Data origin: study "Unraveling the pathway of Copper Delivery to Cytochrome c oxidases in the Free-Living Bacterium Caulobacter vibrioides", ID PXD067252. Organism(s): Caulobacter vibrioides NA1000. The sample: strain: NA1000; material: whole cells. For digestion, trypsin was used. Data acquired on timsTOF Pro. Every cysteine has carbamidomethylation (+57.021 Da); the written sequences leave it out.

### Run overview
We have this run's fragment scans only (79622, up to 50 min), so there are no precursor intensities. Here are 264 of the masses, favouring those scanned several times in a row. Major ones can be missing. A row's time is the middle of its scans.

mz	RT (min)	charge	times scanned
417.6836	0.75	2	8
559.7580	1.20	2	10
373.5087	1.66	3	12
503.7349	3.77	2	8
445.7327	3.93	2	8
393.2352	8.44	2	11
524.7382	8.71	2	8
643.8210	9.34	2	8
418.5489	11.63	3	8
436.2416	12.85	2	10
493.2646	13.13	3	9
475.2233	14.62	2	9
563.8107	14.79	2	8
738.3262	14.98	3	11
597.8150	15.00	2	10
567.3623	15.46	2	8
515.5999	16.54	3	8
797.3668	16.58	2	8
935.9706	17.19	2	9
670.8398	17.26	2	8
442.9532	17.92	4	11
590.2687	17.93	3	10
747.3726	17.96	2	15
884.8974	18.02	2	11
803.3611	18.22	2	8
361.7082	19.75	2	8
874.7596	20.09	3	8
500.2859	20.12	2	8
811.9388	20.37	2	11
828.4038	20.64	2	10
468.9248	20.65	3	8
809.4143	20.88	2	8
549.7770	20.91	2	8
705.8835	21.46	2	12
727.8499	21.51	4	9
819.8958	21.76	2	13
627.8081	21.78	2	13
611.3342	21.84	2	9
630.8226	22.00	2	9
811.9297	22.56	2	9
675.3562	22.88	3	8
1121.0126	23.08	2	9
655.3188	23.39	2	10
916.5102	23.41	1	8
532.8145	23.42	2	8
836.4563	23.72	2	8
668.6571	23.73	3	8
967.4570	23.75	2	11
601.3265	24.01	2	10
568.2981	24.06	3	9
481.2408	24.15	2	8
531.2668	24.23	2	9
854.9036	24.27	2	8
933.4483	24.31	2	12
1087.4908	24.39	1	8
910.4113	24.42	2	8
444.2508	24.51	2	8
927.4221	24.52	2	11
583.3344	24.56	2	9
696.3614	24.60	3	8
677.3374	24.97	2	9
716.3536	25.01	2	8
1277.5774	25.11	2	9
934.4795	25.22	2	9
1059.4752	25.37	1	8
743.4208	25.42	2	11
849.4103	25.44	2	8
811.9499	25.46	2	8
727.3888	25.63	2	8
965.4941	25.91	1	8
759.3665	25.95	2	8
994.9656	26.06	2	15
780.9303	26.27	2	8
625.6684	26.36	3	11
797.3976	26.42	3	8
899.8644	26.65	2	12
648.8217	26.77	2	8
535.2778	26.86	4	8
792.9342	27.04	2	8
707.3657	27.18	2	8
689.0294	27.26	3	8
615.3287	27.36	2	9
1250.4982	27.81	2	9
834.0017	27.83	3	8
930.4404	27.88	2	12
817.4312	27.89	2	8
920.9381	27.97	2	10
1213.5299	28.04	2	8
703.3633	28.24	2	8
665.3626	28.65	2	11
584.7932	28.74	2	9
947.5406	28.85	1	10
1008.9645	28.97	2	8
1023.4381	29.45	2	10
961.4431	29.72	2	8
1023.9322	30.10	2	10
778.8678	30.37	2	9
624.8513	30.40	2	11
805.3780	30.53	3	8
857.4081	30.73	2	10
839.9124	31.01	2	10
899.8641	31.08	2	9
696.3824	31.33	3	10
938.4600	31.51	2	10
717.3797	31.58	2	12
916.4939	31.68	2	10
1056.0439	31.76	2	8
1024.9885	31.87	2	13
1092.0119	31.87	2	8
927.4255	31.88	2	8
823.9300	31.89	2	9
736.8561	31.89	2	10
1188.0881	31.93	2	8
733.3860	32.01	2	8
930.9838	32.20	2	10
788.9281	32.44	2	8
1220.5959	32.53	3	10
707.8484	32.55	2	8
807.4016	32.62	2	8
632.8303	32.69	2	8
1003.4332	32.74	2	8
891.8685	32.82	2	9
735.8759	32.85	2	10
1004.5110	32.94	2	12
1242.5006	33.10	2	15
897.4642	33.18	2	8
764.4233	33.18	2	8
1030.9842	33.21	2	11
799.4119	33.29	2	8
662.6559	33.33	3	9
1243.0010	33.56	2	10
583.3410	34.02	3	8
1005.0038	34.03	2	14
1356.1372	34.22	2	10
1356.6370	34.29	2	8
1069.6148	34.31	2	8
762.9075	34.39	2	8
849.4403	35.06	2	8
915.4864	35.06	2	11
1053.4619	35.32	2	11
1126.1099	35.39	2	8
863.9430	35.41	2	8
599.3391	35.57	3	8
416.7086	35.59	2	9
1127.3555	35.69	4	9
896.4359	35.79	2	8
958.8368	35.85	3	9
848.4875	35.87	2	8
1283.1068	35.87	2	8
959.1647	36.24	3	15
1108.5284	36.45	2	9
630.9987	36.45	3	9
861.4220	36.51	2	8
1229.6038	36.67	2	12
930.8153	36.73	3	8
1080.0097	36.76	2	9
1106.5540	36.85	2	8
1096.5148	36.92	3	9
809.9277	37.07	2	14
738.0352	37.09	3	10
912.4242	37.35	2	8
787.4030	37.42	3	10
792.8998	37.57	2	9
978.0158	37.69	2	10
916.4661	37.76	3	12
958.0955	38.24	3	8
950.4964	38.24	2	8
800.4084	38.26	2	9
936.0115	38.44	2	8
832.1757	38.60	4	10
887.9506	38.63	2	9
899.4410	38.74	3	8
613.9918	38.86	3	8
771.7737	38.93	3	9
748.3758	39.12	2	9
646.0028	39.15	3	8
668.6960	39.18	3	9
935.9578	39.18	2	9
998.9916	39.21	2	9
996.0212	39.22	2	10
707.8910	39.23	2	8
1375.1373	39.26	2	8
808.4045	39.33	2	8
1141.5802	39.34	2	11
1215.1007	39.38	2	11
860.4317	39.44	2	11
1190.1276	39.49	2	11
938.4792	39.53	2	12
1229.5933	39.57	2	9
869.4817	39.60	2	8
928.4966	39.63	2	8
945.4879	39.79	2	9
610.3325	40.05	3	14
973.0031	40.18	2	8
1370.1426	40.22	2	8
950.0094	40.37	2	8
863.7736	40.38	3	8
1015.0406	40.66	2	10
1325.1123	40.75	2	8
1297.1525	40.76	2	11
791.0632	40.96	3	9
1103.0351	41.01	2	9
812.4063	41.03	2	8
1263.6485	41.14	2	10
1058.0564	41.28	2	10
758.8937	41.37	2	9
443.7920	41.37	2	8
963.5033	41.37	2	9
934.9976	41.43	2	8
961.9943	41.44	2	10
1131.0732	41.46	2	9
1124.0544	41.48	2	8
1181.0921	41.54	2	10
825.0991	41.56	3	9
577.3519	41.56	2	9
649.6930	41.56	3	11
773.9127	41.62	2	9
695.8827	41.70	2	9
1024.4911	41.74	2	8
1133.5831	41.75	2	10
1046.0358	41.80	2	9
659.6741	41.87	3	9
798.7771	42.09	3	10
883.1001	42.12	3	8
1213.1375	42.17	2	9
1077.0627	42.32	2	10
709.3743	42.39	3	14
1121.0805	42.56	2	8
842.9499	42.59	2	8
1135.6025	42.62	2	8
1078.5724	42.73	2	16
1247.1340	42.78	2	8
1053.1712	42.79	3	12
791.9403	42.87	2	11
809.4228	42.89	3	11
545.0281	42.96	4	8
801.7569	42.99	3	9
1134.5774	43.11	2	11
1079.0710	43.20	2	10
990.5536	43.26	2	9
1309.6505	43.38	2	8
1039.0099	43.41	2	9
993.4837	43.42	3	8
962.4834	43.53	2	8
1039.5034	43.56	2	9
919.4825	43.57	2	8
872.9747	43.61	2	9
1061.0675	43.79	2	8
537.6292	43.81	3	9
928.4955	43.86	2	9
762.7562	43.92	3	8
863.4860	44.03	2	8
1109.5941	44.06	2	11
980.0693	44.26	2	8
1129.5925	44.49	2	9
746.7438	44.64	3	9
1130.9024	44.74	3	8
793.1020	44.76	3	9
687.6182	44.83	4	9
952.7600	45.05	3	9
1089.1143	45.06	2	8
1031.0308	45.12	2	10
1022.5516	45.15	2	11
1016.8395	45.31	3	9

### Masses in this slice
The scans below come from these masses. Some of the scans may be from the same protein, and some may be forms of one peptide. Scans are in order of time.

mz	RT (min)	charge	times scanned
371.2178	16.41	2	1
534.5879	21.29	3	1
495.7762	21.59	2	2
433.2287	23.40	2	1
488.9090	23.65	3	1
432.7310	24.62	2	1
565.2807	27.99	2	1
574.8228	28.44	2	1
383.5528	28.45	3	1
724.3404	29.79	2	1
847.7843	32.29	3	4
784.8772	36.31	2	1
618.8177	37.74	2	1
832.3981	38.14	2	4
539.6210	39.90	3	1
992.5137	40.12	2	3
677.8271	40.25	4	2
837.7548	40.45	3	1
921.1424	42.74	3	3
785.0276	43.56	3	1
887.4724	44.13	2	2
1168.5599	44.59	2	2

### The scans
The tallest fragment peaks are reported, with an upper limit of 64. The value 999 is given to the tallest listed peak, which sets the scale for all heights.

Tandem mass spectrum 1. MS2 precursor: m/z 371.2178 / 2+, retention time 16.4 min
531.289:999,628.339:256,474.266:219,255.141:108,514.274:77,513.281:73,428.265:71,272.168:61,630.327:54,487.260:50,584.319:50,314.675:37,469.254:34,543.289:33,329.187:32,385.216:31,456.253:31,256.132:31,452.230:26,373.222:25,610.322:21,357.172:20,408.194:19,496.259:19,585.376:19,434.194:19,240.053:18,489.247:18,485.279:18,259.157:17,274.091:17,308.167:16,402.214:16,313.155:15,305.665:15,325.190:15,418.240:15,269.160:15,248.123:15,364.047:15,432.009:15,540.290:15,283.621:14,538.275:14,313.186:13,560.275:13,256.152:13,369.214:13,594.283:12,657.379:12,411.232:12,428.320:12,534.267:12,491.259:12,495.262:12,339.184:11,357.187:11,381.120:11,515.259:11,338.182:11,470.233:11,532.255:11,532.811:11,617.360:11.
Potential peptides:
1. LPGTTPR [almost certain]
Ions assigned:
- 272.168: y2
- 373.222: y3
- 474.266: y4
- 531.289: y5
- 628.339: y6
- 314.675: y6^2
- 369.214: b4
- 255.141: y2-NH3
- 456.253: y4-H2O
- 513.281: y5-H2O
- 610.322: y6-H2O
- 305.665: y6-H2O^2
- 256.132: PGT internal

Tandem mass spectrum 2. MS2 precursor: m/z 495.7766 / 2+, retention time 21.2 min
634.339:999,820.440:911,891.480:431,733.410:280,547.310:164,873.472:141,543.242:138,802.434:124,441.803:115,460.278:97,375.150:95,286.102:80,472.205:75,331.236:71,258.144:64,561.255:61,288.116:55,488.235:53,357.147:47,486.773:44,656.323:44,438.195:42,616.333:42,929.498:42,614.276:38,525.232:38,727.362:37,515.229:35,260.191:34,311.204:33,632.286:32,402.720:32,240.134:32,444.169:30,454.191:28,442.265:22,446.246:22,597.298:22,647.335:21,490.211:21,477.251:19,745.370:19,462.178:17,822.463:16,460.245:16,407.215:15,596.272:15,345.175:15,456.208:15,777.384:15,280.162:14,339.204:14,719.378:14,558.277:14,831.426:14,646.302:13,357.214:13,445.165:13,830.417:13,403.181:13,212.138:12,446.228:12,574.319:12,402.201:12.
Potential peptides:
1. VASVSSEALK [almost certain]
Ions assigned:
- 331.236: y3
- 460.278: y4
- 547.310: y5
- 634.339: y6
- 733.410: y7
- 820.440: y8
- 891.480: y9
- 446.246: y9^2
- 258.144: b3
- 357.214: b4
- 442.265: y4-H2O
- 616.333: y6-H2O
- 802.434: y8-H2O
- 873.472: y9-H2O
- 240.134: b3-H2O
- 339.204: b4-H2O
- 486.773: precursor-H2O^2
- 345.175: ASVS internal
- 375.150: SSEA internal
- 403.181: VSSE internal

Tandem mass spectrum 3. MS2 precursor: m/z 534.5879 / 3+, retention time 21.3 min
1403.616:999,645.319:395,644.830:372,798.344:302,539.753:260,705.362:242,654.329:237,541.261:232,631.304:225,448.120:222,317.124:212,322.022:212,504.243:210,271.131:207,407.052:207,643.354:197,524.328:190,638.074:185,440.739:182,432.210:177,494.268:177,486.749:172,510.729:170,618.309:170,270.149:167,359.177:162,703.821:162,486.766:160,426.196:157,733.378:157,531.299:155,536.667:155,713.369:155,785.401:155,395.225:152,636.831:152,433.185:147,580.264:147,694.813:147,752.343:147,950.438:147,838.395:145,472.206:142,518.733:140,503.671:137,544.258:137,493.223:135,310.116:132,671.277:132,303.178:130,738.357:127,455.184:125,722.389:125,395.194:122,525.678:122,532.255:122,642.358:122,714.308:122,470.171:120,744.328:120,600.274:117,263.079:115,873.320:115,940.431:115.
Potential peptides:
1. VVCGVHNMSSVEAGR [almost certain]
Ions assigned:
- 303.178: y3
- 531.299: y5
- 618.309: y6
- 705.362: y7
- 950.438: y9
- 544.258: y10^2
- 1403.616: y13
- 359.177: b3

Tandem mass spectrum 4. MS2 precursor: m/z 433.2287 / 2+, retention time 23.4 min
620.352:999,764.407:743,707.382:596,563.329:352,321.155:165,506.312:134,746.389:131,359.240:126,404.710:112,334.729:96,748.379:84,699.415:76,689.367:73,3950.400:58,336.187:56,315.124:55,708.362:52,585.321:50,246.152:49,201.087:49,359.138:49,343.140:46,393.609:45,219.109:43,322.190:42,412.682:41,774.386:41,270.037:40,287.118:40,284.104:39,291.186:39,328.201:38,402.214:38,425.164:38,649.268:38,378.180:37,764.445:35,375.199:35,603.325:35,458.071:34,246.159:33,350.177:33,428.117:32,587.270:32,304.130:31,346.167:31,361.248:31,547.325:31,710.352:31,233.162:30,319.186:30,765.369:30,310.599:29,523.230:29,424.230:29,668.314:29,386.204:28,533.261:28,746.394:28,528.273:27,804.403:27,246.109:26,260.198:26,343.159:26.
Potential peptides:
1. TGSGGFLAR [almost certain]
Ions assigned:
- 246.159: y2
- 359.240: y3
- 506.312: y4
- 563.329: y5
- 620.352: y6
- 707.382: y7
- 764.407: y8
- 246.109: b3
- 603.325: y6-NH3
- 689.367: y7-H2O
- 746.394: y8-H2O
- 424.230: precursor-H2O^2

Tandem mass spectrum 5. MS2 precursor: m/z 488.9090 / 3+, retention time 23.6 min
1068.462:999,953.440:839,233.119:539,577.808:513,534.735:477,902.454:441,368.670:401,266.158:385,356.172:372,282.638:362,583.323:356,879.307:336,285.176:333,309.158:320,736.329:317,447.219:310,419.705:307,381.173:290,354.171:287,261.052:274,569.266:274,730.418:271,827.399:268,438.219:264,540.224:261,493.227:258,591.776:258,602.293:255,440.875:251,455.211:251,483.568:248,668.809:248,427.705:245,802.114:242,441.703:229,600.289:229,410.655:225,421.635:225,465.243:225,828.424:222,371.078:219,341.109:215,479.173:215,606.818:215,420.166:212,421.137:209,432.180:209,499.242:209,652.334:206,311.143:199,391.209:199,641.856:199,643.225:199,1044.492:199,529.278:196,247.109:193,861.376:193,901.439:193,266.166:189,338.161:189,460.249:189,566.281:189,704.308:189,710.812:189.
Potential peptides:
1. HAFHAGNFADLHK [almost certain]
Ions assigned:
- 583.323: y5
- 901.439: y8
- 356.172: b3
- 493.227: b4
- 282.638: b5^2
- 311.143: b6^2
- 441.703: b8^2
- 953.440: b9
- 1068.462: b10
- 534.735: b10^2
- 827.399: y7-NH3
- 338.161: b3-H2O

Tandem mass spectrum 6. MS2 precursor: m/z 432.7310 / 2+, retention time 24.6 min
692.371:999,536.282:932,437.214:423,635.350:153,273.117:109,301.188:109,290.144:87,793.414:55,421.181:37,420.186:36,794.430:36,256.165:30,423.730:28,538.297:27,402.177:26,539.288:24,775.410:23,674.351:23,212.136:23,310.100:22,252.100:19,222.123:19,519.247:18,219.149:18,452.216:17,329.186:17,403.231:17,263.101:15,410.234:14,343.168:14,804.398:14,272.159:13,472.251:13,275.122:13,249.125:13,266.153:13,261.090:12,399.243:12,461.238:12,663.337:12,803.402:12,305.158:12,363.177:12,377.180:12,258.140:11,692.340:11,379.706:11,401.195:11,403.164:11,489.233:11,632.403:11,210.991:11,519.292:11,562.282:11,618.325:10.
Potential peptides:
1. ATGVVFDR [almost certain]
Ions assigned:
- 290.144: y2
- 437.214: y3
- 536.282: y4
- 635.350: y5
- 692.371: y6
- 793.414: y7
- 329.186: b4
- 273.117: y2-NH3
- 420.186: y3-NH3
- 519.247: y4-NH3
- 618.325: y5-NH3
- 674.351: y6-H2O
- 775.410: y7-H2O
- 410.234: b5-H2O
- 301.188: a4
- 423.730: precursor-H2O^2
- 256.165: GVV internal
- 263.101: FD internal
- 403.231: GVVF internal
- 461.238: VVFD internal

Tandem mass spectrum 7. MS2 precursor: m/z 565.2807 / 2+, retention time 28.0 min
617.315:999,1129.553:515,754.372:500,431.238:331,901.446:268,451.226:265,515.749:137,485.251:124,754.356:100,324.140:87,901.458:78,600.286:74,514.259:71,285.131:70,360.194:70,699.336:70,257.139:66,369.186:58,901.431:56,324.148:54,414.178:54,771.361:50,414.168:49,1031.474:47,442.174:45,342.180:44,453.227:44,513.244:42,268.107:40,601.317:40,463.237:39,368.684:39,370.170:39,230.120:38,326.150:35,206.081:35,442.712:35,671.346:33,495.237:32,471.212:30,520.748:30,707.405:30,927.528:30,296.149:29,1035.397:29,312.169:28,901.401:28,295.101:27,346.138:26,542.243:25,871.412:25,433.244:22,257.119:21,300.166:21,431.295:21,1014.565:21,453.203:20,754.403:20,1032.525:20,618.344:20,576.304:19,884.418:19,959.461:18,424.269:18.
Potential peptides:
1. VEFHWAGGAR [almost certain]
Ions assigned:
- 360.194: y4
- 431.238: y5
- 617.315: y6
- 754.372: y7
- 901.446: y8
- 451.226: y8^2
- 515.749: y9^2
- 513.244: b4
- 699.336: b5
- 884.418: b8
- 442.712: b8^2
- 600.286: y6-NH3
- 495.237: b4-H2O
- 485.251: a4
- 1129.553: precursor
- 296.149: HW-CO internal
- 324.148: HW internal
- 414.178: EFH internal
- 471.212: FHW internal

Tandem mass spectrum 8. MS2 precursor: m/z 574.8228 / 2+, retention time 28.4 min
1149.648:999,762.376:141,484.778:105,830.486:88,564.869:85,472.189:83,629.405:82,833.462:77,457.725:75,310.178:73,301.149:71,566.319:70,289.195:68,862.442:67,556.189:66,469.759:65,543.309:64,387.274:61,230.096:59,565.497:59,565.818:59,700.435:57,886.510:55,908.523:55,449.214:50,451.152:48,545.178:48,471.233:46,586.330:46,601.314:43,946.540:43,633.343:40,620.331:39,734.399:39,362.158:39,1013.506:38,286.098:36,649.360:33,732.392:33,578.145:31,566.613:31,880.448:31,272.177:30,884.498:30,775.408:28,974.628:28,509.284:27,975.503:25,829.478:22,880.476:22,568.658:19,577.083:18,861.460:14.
Potential peptides:
1. YREALEVLR [almost certain]
Ions assigned:
- 387.274: y3
- 629.405: y5
- 700.435: y6
- 829.478: y7
- 449.214: b3
- 633.343: b5
- 762.376: b6
- 861.460: b7
- 484.778: y8-NH3^2
- 565.818: precursor-H2O^2
- 566.319: precursor-NH3^2

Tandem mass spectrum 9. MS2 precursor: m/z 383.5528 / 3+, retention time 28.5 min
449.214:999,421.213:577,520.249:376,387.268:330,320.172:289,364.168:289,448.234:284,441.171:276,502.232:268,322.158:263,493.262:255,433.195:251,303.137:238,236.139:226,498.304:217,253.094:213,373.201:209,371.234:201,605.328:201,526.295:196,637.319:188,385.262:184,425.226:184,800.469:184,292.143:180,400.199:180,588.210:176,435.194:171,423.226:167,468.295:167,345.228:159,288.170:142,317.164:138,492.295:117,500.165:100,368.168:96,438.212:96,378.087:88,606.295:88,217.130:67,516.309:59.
Potential peptides:
1. YREALEVLR [almost certain]
Ions assigned:
- 387.268: y3
- 516.309: y4
- 320.172: b2
- 449.214: b3
- 520.249: b4
- 498.304: y4-H2O
- 502.232: b4-H2O
- 421.213: a3

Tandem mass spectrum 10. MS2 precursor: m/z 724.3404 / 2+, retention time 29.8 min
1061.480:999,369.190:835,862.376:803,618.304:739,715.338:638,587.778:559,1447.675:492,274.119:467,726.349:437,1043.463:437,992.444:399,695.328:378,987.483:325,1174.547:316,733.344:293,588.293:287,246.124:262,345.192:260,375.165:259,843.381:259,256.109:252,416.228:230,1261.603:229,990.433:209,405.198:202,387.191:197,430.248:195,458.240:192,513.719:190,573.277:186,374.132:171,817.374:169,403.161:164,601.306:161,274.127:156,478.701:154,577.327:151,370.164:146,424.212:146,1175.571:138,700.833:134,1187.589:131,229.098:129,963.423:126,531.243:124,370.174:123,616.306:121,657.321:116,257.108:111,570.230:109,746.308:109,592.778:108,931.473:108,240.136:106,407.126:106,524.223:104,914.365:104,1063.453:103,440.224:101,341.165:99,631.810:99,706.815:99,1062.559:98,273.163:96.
Potential peptides:
1. WSLAQEDNVEEK [almost certain]
Ions assigned:
- 405.198: y3
- 618.304: y5
- 733.344: y6
- 862.376: y7
- 990.433: y8
- 1061.480: y9
- 531.243: y9^2
- 1174.547: y10
- 587.778: y10^2
- 1261.603: y11
- 274.119: b2
- 458.240: b4
- 715.338: b6
- 1043.463: b9
- 387.191: y3-H2O
- 256.109: b2-H2O
- 369.190: b3-H2O
- 440.224: b4-H2O
- 246.124: a2
- 1447.675: precursor

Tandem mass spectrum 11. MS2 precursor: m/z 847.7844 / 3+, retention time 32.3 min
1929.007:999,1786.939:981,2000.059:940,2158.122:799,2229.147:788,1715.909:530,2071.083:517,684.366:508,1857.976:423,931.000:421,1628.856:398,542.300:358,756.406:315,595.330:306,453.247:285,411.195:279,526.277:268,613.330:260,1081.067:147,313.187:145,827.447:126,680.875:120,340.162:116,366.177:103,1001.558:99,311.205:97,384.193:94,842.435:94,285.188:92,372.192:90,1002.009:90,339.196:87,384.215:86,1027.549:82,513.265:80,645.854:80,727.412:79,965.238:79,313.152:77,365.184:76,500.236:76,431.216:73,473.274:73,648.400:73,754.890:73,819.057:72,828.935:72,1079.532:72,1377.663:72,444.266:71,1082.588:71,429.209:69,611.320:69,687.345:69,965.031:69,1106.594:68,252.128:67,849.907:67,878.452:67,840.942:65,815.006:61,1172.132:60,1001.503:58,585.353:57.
Potential peptides:
1. AGAIASAAAAASPATAPAPVGRPNPMPR [highly likely]
Ions assigned:
- 1628.856: y16
- 1715.909: y17
- 1786.939: y18
- 1857.976: y19
- 1929.007: y20
- 2000.059: y21
- 2071.083: y22
- 2158.122: y23
- 2229.147: y24
- 313.187: b4
- 542.300: b7
- 613.330: b8
- 684.366: b9
- 453.247: b6-H2O

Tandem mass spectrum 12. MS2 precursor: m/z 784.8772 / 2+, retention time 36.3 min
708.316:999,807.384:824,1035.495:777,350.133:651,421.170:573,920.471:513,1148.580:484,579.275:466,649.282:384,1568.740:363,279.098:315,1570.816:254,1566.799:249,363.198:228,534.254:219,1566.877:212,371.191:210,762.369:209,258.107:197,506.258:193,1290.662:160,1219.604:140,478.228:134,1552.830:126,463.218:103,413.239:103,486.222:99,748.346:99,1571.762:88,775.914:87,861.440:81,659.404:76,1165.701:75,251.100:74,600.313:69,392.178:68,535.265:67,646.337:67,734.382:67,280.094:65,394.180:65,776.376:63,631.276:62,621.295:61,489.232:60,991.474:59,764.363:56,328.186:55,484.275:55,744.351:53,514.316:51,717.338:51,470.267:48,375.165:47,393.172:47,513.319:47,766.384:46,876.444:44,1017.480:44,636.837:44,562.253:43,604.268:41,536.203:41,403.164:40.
Potential peptides:
1. YDAALDLVETDTSR [almost certain]
Ions assigned:
- 363.198: y3
- 478.228: y4
- 579.275: y5
- 708.316: y6
- 807.384: y7
- 920.471: y8
- 1035.495: y9
- 1148.580: y10
- 1219.604: y11
- 1290.662: y12
- 279.098: b2
- 350.133: b3
- 421.170: b4
- 534.254: b5
- 649.282: b6
- 762.369: b7
- 861.440: b8
- 562.253: y5-NH3
- 1017.480: y9-H2O
- 636.837: y12-H2O^2
- 403.164: b4-H2O
- 631.276: b6-H2O
- 744.351: b7-H2O
- 251.100: a2
- 506.258: a5
- 776.376: precursor-NH3^2
- 1568.740: precursor
- 258.107: DAA internal
- 328.186: DLV internal
- 371.191: DAAL internal
- 413.239: ALDL internal

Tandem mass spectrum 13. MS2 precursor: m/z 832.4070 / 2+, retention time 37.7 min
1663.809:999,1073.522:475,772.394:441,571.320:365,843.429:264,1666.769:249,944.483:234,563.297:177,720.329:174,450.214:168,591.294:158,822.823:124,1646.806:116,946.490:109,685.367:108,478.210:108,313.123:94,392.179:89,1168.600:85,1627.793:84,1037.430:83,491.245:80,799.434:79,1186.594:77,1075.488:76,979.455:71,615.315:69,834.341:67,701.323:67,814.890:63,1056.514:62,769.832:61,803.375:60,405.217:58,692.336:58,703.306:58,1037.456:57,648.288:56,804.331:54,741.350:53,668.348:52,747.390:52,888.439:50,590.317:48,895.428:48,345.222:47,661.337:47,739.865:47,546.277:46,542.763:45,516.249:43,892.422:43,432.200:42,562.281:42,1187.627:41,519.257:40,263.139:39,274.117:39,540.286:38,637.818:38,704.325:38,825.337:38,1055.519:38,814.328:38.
Potential peptides:
1. WSGFIETASNPEGLR [almost certain]
Ions assigned:
- 345.222: y3
- 571.320: y5
- 685.367: y6
- 772.394: y7
- 843.429: y8
- 944.483: y9
- 1073.522: y10
- 1186.594: y11
- 274.117: b2
- 478.210: b4
- 591.294: b5
- 720.329: b6
- 892.422: b8
- 979.455: b9
- 668.348: y6-NH3
- 1055.519: y10-H2O
- 1056.514: y10-NH3
- 1168.600: y11-H2O
- 313.123: b3-H2O
- 803.375: b7-H2O
- 1075.488: b10-H2O
- 450.214: a4
- 563.297: a5
- 692.336: a6
- 1663.809: precursor
- 405.217: SGFI internal

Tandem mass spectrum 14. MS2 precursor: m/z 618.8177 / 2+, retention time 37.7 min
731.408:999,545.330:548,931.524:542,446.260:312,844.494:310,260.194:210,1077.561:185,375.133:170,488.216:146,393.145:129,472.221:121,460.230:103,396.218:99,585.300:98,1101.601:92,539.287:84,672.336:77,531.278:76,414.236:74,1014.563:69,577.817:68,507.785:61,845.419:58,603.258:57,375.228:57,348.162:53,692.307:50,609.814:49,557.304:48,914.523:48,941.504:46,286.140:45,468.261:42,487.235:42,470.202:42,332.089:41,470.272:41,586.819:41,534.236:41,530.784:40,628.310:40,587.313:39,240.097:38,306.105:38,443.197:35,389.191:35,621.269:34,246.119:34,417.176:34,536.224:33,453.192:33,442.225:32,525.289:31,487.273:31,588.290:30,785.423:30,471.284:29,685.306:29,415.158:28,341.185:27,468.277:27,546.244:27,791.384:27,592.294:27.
Potential peptides:
1. ASM(+15.99)SLWVADLK [almost certain]
Ions assigned:
- 260.194: y2
- 375.228: y3
- 446.260: y4
- 545.330: y5
- 731.408: y6
- 844.494: y7
- 931.524: y8
- 393.145: b4
- 692.307: b6
- 791.384: b7
- 414.236: y7-NH3^2
- 1014.563: y9-CH4SO
- 530.784: y9-H2O^2
- 1101.601: y10-CH4SO
- 375.133: b4-H2O
- 488.216: b5-H2O
- 628.310: b6-CH4SO
- 586.819: precursor-CH4SO^2
- 609.814: precursor-H2O^2
- 286.140: VAD internal
- 348.162: M(+15.99)SL internal
- 472.221: WVAD internal
- 534.236: M(+15.99)SLW internal

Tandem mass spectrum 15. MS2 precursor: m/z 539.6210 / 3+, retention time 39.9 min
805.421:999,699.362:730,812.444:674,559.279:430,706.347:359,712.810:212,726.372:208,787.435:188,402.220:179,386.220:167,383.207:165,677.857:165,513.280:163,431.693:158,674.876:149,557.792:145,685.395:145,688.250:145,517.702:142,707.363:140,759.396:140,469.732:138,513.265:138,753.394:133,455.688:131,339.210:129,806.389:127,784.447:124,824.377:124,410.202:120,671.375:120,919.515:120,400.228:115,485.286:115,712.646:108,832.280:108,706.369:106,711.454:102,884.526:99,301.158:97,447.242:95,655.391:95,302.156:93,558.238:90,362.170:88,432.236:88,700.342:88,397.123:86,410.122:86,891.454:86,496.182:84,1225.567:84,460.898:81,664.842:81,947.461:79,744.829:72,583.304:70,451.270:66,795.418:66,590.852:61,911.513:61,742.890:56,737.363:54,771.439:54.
Potential peptides:
1. RGEAVWIVFDTPAR [highly likely]
Ions assigned:
- 559.279: y5
- 706.347: y6
- 805.421: y7
- 513.280: b5
- 699.362: b6
- 812.444: b7
- 911.513: b8
- 795.418: b7-NH3
- 485.286: a5
- 784.447: a7
- 362.170: VFD internal

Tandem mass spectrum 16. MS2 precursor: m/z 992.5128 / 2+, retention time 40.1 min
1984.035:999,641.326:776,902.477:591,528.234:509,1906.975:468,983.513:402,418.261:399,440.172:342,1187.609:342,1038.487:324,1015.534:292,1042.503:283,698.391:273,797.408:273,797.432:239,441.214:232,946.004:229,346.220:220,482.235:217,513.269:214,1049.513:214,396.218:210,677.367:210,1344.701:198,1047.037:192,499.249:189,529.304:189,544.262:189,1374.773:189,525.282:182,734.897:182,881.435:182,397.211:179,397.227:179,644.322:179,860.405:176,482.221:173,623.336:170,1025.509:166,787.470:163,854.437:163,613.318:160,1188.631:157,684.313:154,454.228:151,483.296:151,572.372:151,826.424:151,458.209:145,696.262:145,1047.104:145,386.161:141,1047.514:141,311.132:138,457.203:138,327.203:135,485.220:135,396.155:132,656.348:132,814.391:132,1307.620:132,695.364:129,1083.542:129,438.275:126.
Potential peptides:
1. AQADAALGVGDLPGAMQAVTK [highly likely]
Ions assigned:
- 418.261: y4
- 677.367: y6
- 902.477: y9
- 1187.609: y12
- 386.161: b4
- 457.203: b5
- 528.234: b6
- 641.326: b7
- 797.408: b9
- 854.437: b10
- 529.304: y5-NH3
- 440.172: b5-NH3
- 983.513: precursor-H2O^2
- 327.203: LGVG internal
- 485.220: PGAMQ internal

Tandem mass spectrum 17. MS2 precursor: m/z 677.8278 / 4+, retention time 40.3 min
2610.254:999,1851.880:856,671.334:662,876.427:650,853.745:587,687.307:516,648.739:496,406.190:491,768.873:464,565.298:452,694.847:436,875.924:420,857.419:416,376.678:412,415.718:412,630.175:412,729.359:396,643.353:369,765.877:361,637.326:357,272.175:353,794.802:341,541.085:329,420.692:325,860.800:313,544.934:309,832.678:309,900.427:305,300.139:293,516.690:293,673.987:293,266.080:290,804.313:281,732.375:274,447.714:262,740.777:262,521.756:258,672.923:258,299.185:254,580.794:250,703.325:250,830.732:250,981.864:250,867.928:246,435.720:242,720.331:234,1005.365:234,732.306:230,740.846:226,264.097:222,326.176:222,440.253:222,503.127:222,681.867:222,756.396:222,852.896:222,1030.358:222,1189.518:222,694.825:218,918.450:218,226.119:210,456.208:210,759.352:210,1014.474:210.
Potential peptides:
1. VAGKDEAWTTNFDIWSRPLDGSDK [highly likely]
Ions assigned:
- 406.190: y4
- 580.794: y10^2
- 637.326: y11^2
- 694.847: y12^2
- 875.924: y15^2
- 1851.880: y16
- 671.334: b7
- 857.419: b8
- 435.720: y8-NH3^2
- 420.692: b8-NH3^2
- 765.877: b14-H2O^2
- 876.427: y15^2 13C

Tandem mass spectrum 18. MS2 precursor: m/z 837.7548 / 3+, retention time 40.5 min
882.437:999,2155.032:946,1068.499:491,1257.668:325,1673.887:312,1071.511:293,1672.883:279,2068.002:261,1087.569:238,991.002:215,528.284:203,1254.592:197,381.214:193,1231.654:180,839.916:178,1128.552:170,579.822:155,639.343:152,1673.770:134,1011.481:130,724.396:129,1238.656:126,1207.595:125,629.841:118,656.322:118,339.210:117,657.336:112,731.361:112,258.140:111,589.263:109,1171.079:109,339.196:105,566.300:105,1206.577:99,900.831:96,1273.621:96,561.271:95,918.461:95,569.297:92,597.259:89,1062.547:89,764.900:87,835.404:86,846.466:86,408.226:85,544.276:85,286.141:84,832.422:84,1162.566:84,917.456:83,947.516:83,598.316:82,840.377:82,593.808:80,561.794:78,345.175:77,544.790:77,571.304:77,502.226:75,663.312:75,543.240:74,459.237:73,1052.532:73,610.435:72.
Relative to scan 2, the neutral mass is about 1520.70 Da heavier. Recurring here: that scan's b3. Moved by the same mass, divided by the ion's charge: scan 2's y5 to 2068.002 (y18 here), y6 to 2155.032 (y19 here), y9^2 to 1206.577 (y22^2 here).
Potential peptides:
1. VASVSSEALKDVAWGEPEQFSFK [almost certain]
Ions assigned:
- 381.214: y3
- 528.284: y4
- 882.437: y7
- 1011.481: y8
- 1068.499: y9
- 1254.592: y10
- 663.312: y11^2
- 991.002: y17^2
- 2068.002: y18
- 2155.032: y19
- 1171.079: y21^2
- 1206.577: y22^2
- 258.140: b3
- 731.361: b8
- 1087.569: b11
- 544.276: b11^2
- 593.808: b12^2
- 1257.668: b13
- 917.456: y16-H2O^2
- 1162.566: y21-NH3^2
- 339.196: b4-H2O
- 286.141: DVA internal
- 345.175: ASVS internal
- 502.226: PEQF internal
- 589.263: PEQFS internal

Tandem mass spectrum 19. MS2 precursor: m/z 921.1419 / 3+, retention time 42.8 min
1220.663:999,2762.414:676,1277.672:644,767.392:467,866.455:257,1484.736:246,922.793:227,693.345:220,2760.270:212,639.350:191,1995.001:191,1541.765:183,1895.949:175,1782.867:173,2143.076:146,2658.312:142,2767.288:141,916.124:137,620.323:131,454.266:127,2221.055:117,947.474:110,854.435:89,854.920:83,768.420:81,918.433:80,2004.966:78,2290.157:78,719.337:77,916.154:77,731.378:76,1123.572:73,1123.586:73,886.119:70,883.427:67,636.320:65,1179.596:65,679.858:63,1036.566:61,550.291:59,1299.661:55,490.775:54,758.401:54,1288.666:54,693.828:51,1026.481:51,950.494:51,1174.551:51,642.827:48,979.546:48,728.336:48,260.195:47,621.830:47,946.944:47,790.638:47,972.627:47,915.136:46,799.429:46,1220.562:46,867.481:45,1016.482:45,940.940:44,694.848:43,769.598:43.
Potential peptides:
1. VSALTGEGHVTAFDVGPSGIVFASDSLK [highly likely]
Ions assigned:
- 260.195: y2
- 620.323: y6
- 767.392: y7
- 866.455: y8
- 979.546: y9
- 1036.566: y10
- 1123.586: y11
- 1220.663: y12
- 1277.672: y13
- 639.350: y13^2
- 2290.157: y23
- 1123.572: b12
- 693.345: b14^2
- 1484.736: b15
- 1541.765: b16
- 1782.867: b19
- 1895.949: b20
- 1995.001: b21
- 679.858: y14-H2O^2
- 454.266: b5-H2O
- 854.435: b18-H2O^2
- 915.136: precursor-H2O^3

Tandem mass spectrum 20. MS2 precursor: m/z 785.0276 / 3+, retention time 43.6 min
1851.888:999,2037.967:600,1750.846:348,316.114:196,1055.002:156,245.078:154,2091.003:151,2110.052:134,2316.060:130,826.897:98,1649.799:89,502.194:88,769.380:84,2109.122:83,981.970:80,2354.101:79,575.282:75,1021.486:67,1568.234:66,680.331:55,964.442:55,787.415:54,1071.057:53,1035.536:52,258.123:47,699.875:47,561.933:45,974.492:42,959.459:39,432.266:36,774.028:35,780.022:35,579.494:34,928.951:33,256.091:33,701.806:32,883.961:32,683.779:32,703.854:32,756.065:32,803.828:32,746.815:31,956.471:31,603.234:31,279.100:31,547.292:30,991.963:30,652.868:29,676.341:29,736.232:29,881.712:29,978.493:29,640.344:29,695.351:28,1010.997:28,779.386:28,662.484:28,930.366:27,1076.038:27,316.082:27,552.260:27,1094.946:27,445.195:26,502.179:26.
Compared with scan 17, this peptide measures about 355.22 Da lighter. Shared peaks include that scan's y16. Moved by the same mass: that scan's b7 to 316.114 (b3 here), b8 to 502.194 (b4 here).
Potential peptides:
1. DEAWTTNFDIWSRPLDGSDK [highly likely]
Ions assigned:
- 974.492: y9
- 1649.799: y14
- 1750.846: y15
- 1851.888: y16
- 2037.967: y17
- 1055.002: y18^2
- 245.078: b2
- 316.114: b3
- 502.194: b4
- 603.234: b5
- 956.471: y9-H2O
- 2091.003: y18-H2O
- 258.123: AW internal

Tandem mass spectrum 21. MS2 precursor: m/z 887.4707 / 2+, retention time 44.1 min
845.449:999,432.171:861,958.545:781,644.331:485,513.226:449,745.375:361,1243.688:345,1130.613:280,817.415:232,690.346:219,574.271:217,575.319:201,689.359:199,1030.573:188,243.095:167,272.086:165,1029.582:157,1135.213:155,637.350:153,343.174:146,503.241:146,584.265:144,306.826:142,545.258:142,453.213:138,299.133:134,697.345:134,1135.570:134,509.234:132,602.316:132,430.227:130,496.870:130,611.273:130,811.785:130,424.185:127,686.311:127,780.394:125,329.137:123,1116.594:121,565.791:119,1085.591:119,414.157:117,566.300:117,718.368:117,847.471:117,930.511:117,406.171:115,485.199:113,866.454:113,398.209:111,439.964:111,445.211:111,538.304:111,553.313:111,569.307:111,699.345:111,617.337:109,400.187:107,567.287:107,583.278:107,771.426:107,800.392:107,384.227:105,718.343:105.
Potential peptides:
1. SGTADVLTALGVNIDATR [highly likely]
Ions assigned:
- 575.319: y5
- 689.359: y6
- 845.449: y8
- 958.545: y9
- 1029.582: y10
- 1130.613: y11
- 1243.688: y12
- 432.171: b5
- 644.331: b7
- 745.375: b8
- 1085.591: b12
- 445.211: y4-NH3
- 299.133: b4-H2O
- 414.157: b5-H2O
- 513.226: b6-H2O
- 384.227: LGVN internal

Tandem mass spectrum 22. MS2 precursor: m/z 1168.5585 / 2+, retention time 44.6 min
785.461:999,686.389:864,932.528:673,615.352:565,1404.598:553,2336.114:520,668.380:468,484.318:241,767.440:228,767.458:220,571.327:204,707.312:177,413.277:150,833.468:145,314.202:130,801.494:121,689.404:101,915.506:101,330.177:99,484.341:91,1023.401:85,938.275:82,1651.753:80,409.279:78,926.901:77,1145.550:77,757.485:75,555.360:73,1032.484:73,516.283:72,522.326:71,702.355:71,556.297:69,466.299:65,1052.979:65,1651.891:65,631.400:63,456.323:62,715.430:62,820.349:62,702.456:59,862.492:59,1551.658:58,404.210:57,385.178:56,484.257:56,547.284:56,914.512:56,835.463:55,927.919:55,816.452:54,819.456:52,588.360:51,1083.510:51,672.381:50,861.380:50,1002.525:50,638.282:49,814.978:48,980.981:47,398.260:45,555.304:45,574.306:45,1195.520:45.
Potential peptides:
1. TIVVAMAVFPDCPDLACTEAR [highly likely]
Ions assigned:
- 707.312: y6
- 1032.484: y9
- 1404.598: y12
- 1551.658: y13
- 861.380: y15^2
- 926.901: y16^2
- 314.202: b3
- 413.277: b4
- 484.318: b5
- 615.352: b6
- 686.389: b7
- 785.461: b8
- 932.528: b9
- 1052.979: y19-NH3^2
- 466.299: b5-H2O
- 668.380: b7-H2O
- 767.440: b8-H2O
- 914.512: b9-H2O
- 2336.114: precursor

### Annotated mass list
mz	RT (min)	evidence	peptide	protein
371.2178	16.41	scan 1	LPGTTPR	Endoglucanase H (A0A0H3C9N9)
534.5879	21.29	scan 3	VVCGVHNMSSVEAGR	Acid phosphatase (A0A0H3C548)
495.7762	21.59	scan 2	VASVSSEALK	Acylamino-acid-releasing enzyme (A0A0H3C9P9)
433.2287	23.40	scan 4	TGSGGFLAR	Endoglucanase H (A0A0H3C9N9)
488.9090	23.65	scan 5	HAFHAGNFADLHK	rlmJ
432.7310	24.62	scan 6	ATGVVFDR	Acylamino-acid-releasing enzyme (A0A0H3C9P9)
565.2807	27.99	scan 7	VEFHWAGGAR	Endoglucanase H (A0A0H3C9N9)
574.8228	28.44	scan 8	YREALEVLR	Endoglucanase H (A0A0H3C9N9)
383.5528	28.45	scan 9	YREALEVLR	Endoglucanase H (A0A0H3C9N9)
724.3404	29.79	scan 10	WSLAQEDNVEEK	Acid phosphatase (A0A0H3C548)
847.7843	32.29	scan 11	AGAIASAAAAASPATAPAPVGRPNPMPR	Endoglucanase H (A0A0H3C9N9)
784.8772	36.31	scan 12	YDAALDLVETDTSR	Endoglucanase H (A0A0H3C9N9)
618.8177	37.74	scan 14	ASM(+15.99)SLWVADLK	Acylamino-acid-releasing enzyme (A0A0H3C9P9)
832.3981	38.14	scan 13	WSGFIETASNPEGLR	Endoglucanase H (A0A0H3C9N9)
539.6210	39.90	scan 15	RGEAVWIVFDTPAR	Endoglucanase H (A0A0H3C9N9)
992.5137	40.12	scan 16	AQADAALGVGDLPGAMQAVTK	Endoglucanase H (A0A0H3C9N9)
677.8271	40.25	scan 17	VAGKDEAWTTNFDIWSRPLDGSDK	Acylamino-acid-releasing enzyme (A0A0H3C9P9)
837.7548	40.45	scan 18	VASVSSEALKDVAWGEPEQFSFK	Acylamino-acid-releasing enzyme (A0A0H3C9P9)
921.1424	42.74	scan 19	VSALTGEGHVTAFDVGPSGIVFASDSLK	Acylamino-acid-releasing enzyme (A0A0H3C9P9)
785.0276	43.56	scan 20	DEAWTTNFDIWSRPLDGSDK	Acylamino-acid-releasing enzyme (A0A0H3C9P9)
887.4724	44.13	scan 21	SGTADVLTALGVNIDATR	trpD
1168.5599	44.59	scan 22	TIVVAMAVFPDCPDLACTEAR	Acylamino-acid-releasing enzyme (A0A0H3C9P9)

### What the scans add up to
- Scans 1, 4, 7, 8, 9, 11, 12, 13, 15 and 16: 9 peptides of Endoglucanase H (CCNA_02137, A0A0H3C9N9). These scans cover residues 50-59, 133-160, 192-205, 211-217, 393-401, 532-552, 656-664, 812-825 and 893-907 of its 958 residues.
- Scans 2, 6, 14, 17, 18, 19, 20 and 22: 8 peptides of Acylamino-acid-releasing enzyme (CCNA_02065, A0A0H3C9P9). These scans cover residues 74-84, 155-175, 184-191, 259-282, 378-405 and 422-444 of its 700 residues.
- Scans 3 and 10: 2 peptides of Acid phosphatase (CCNA_00363, A0A0H3C548). These scans cover residues 71-82 and 190-204 of its 258 residues.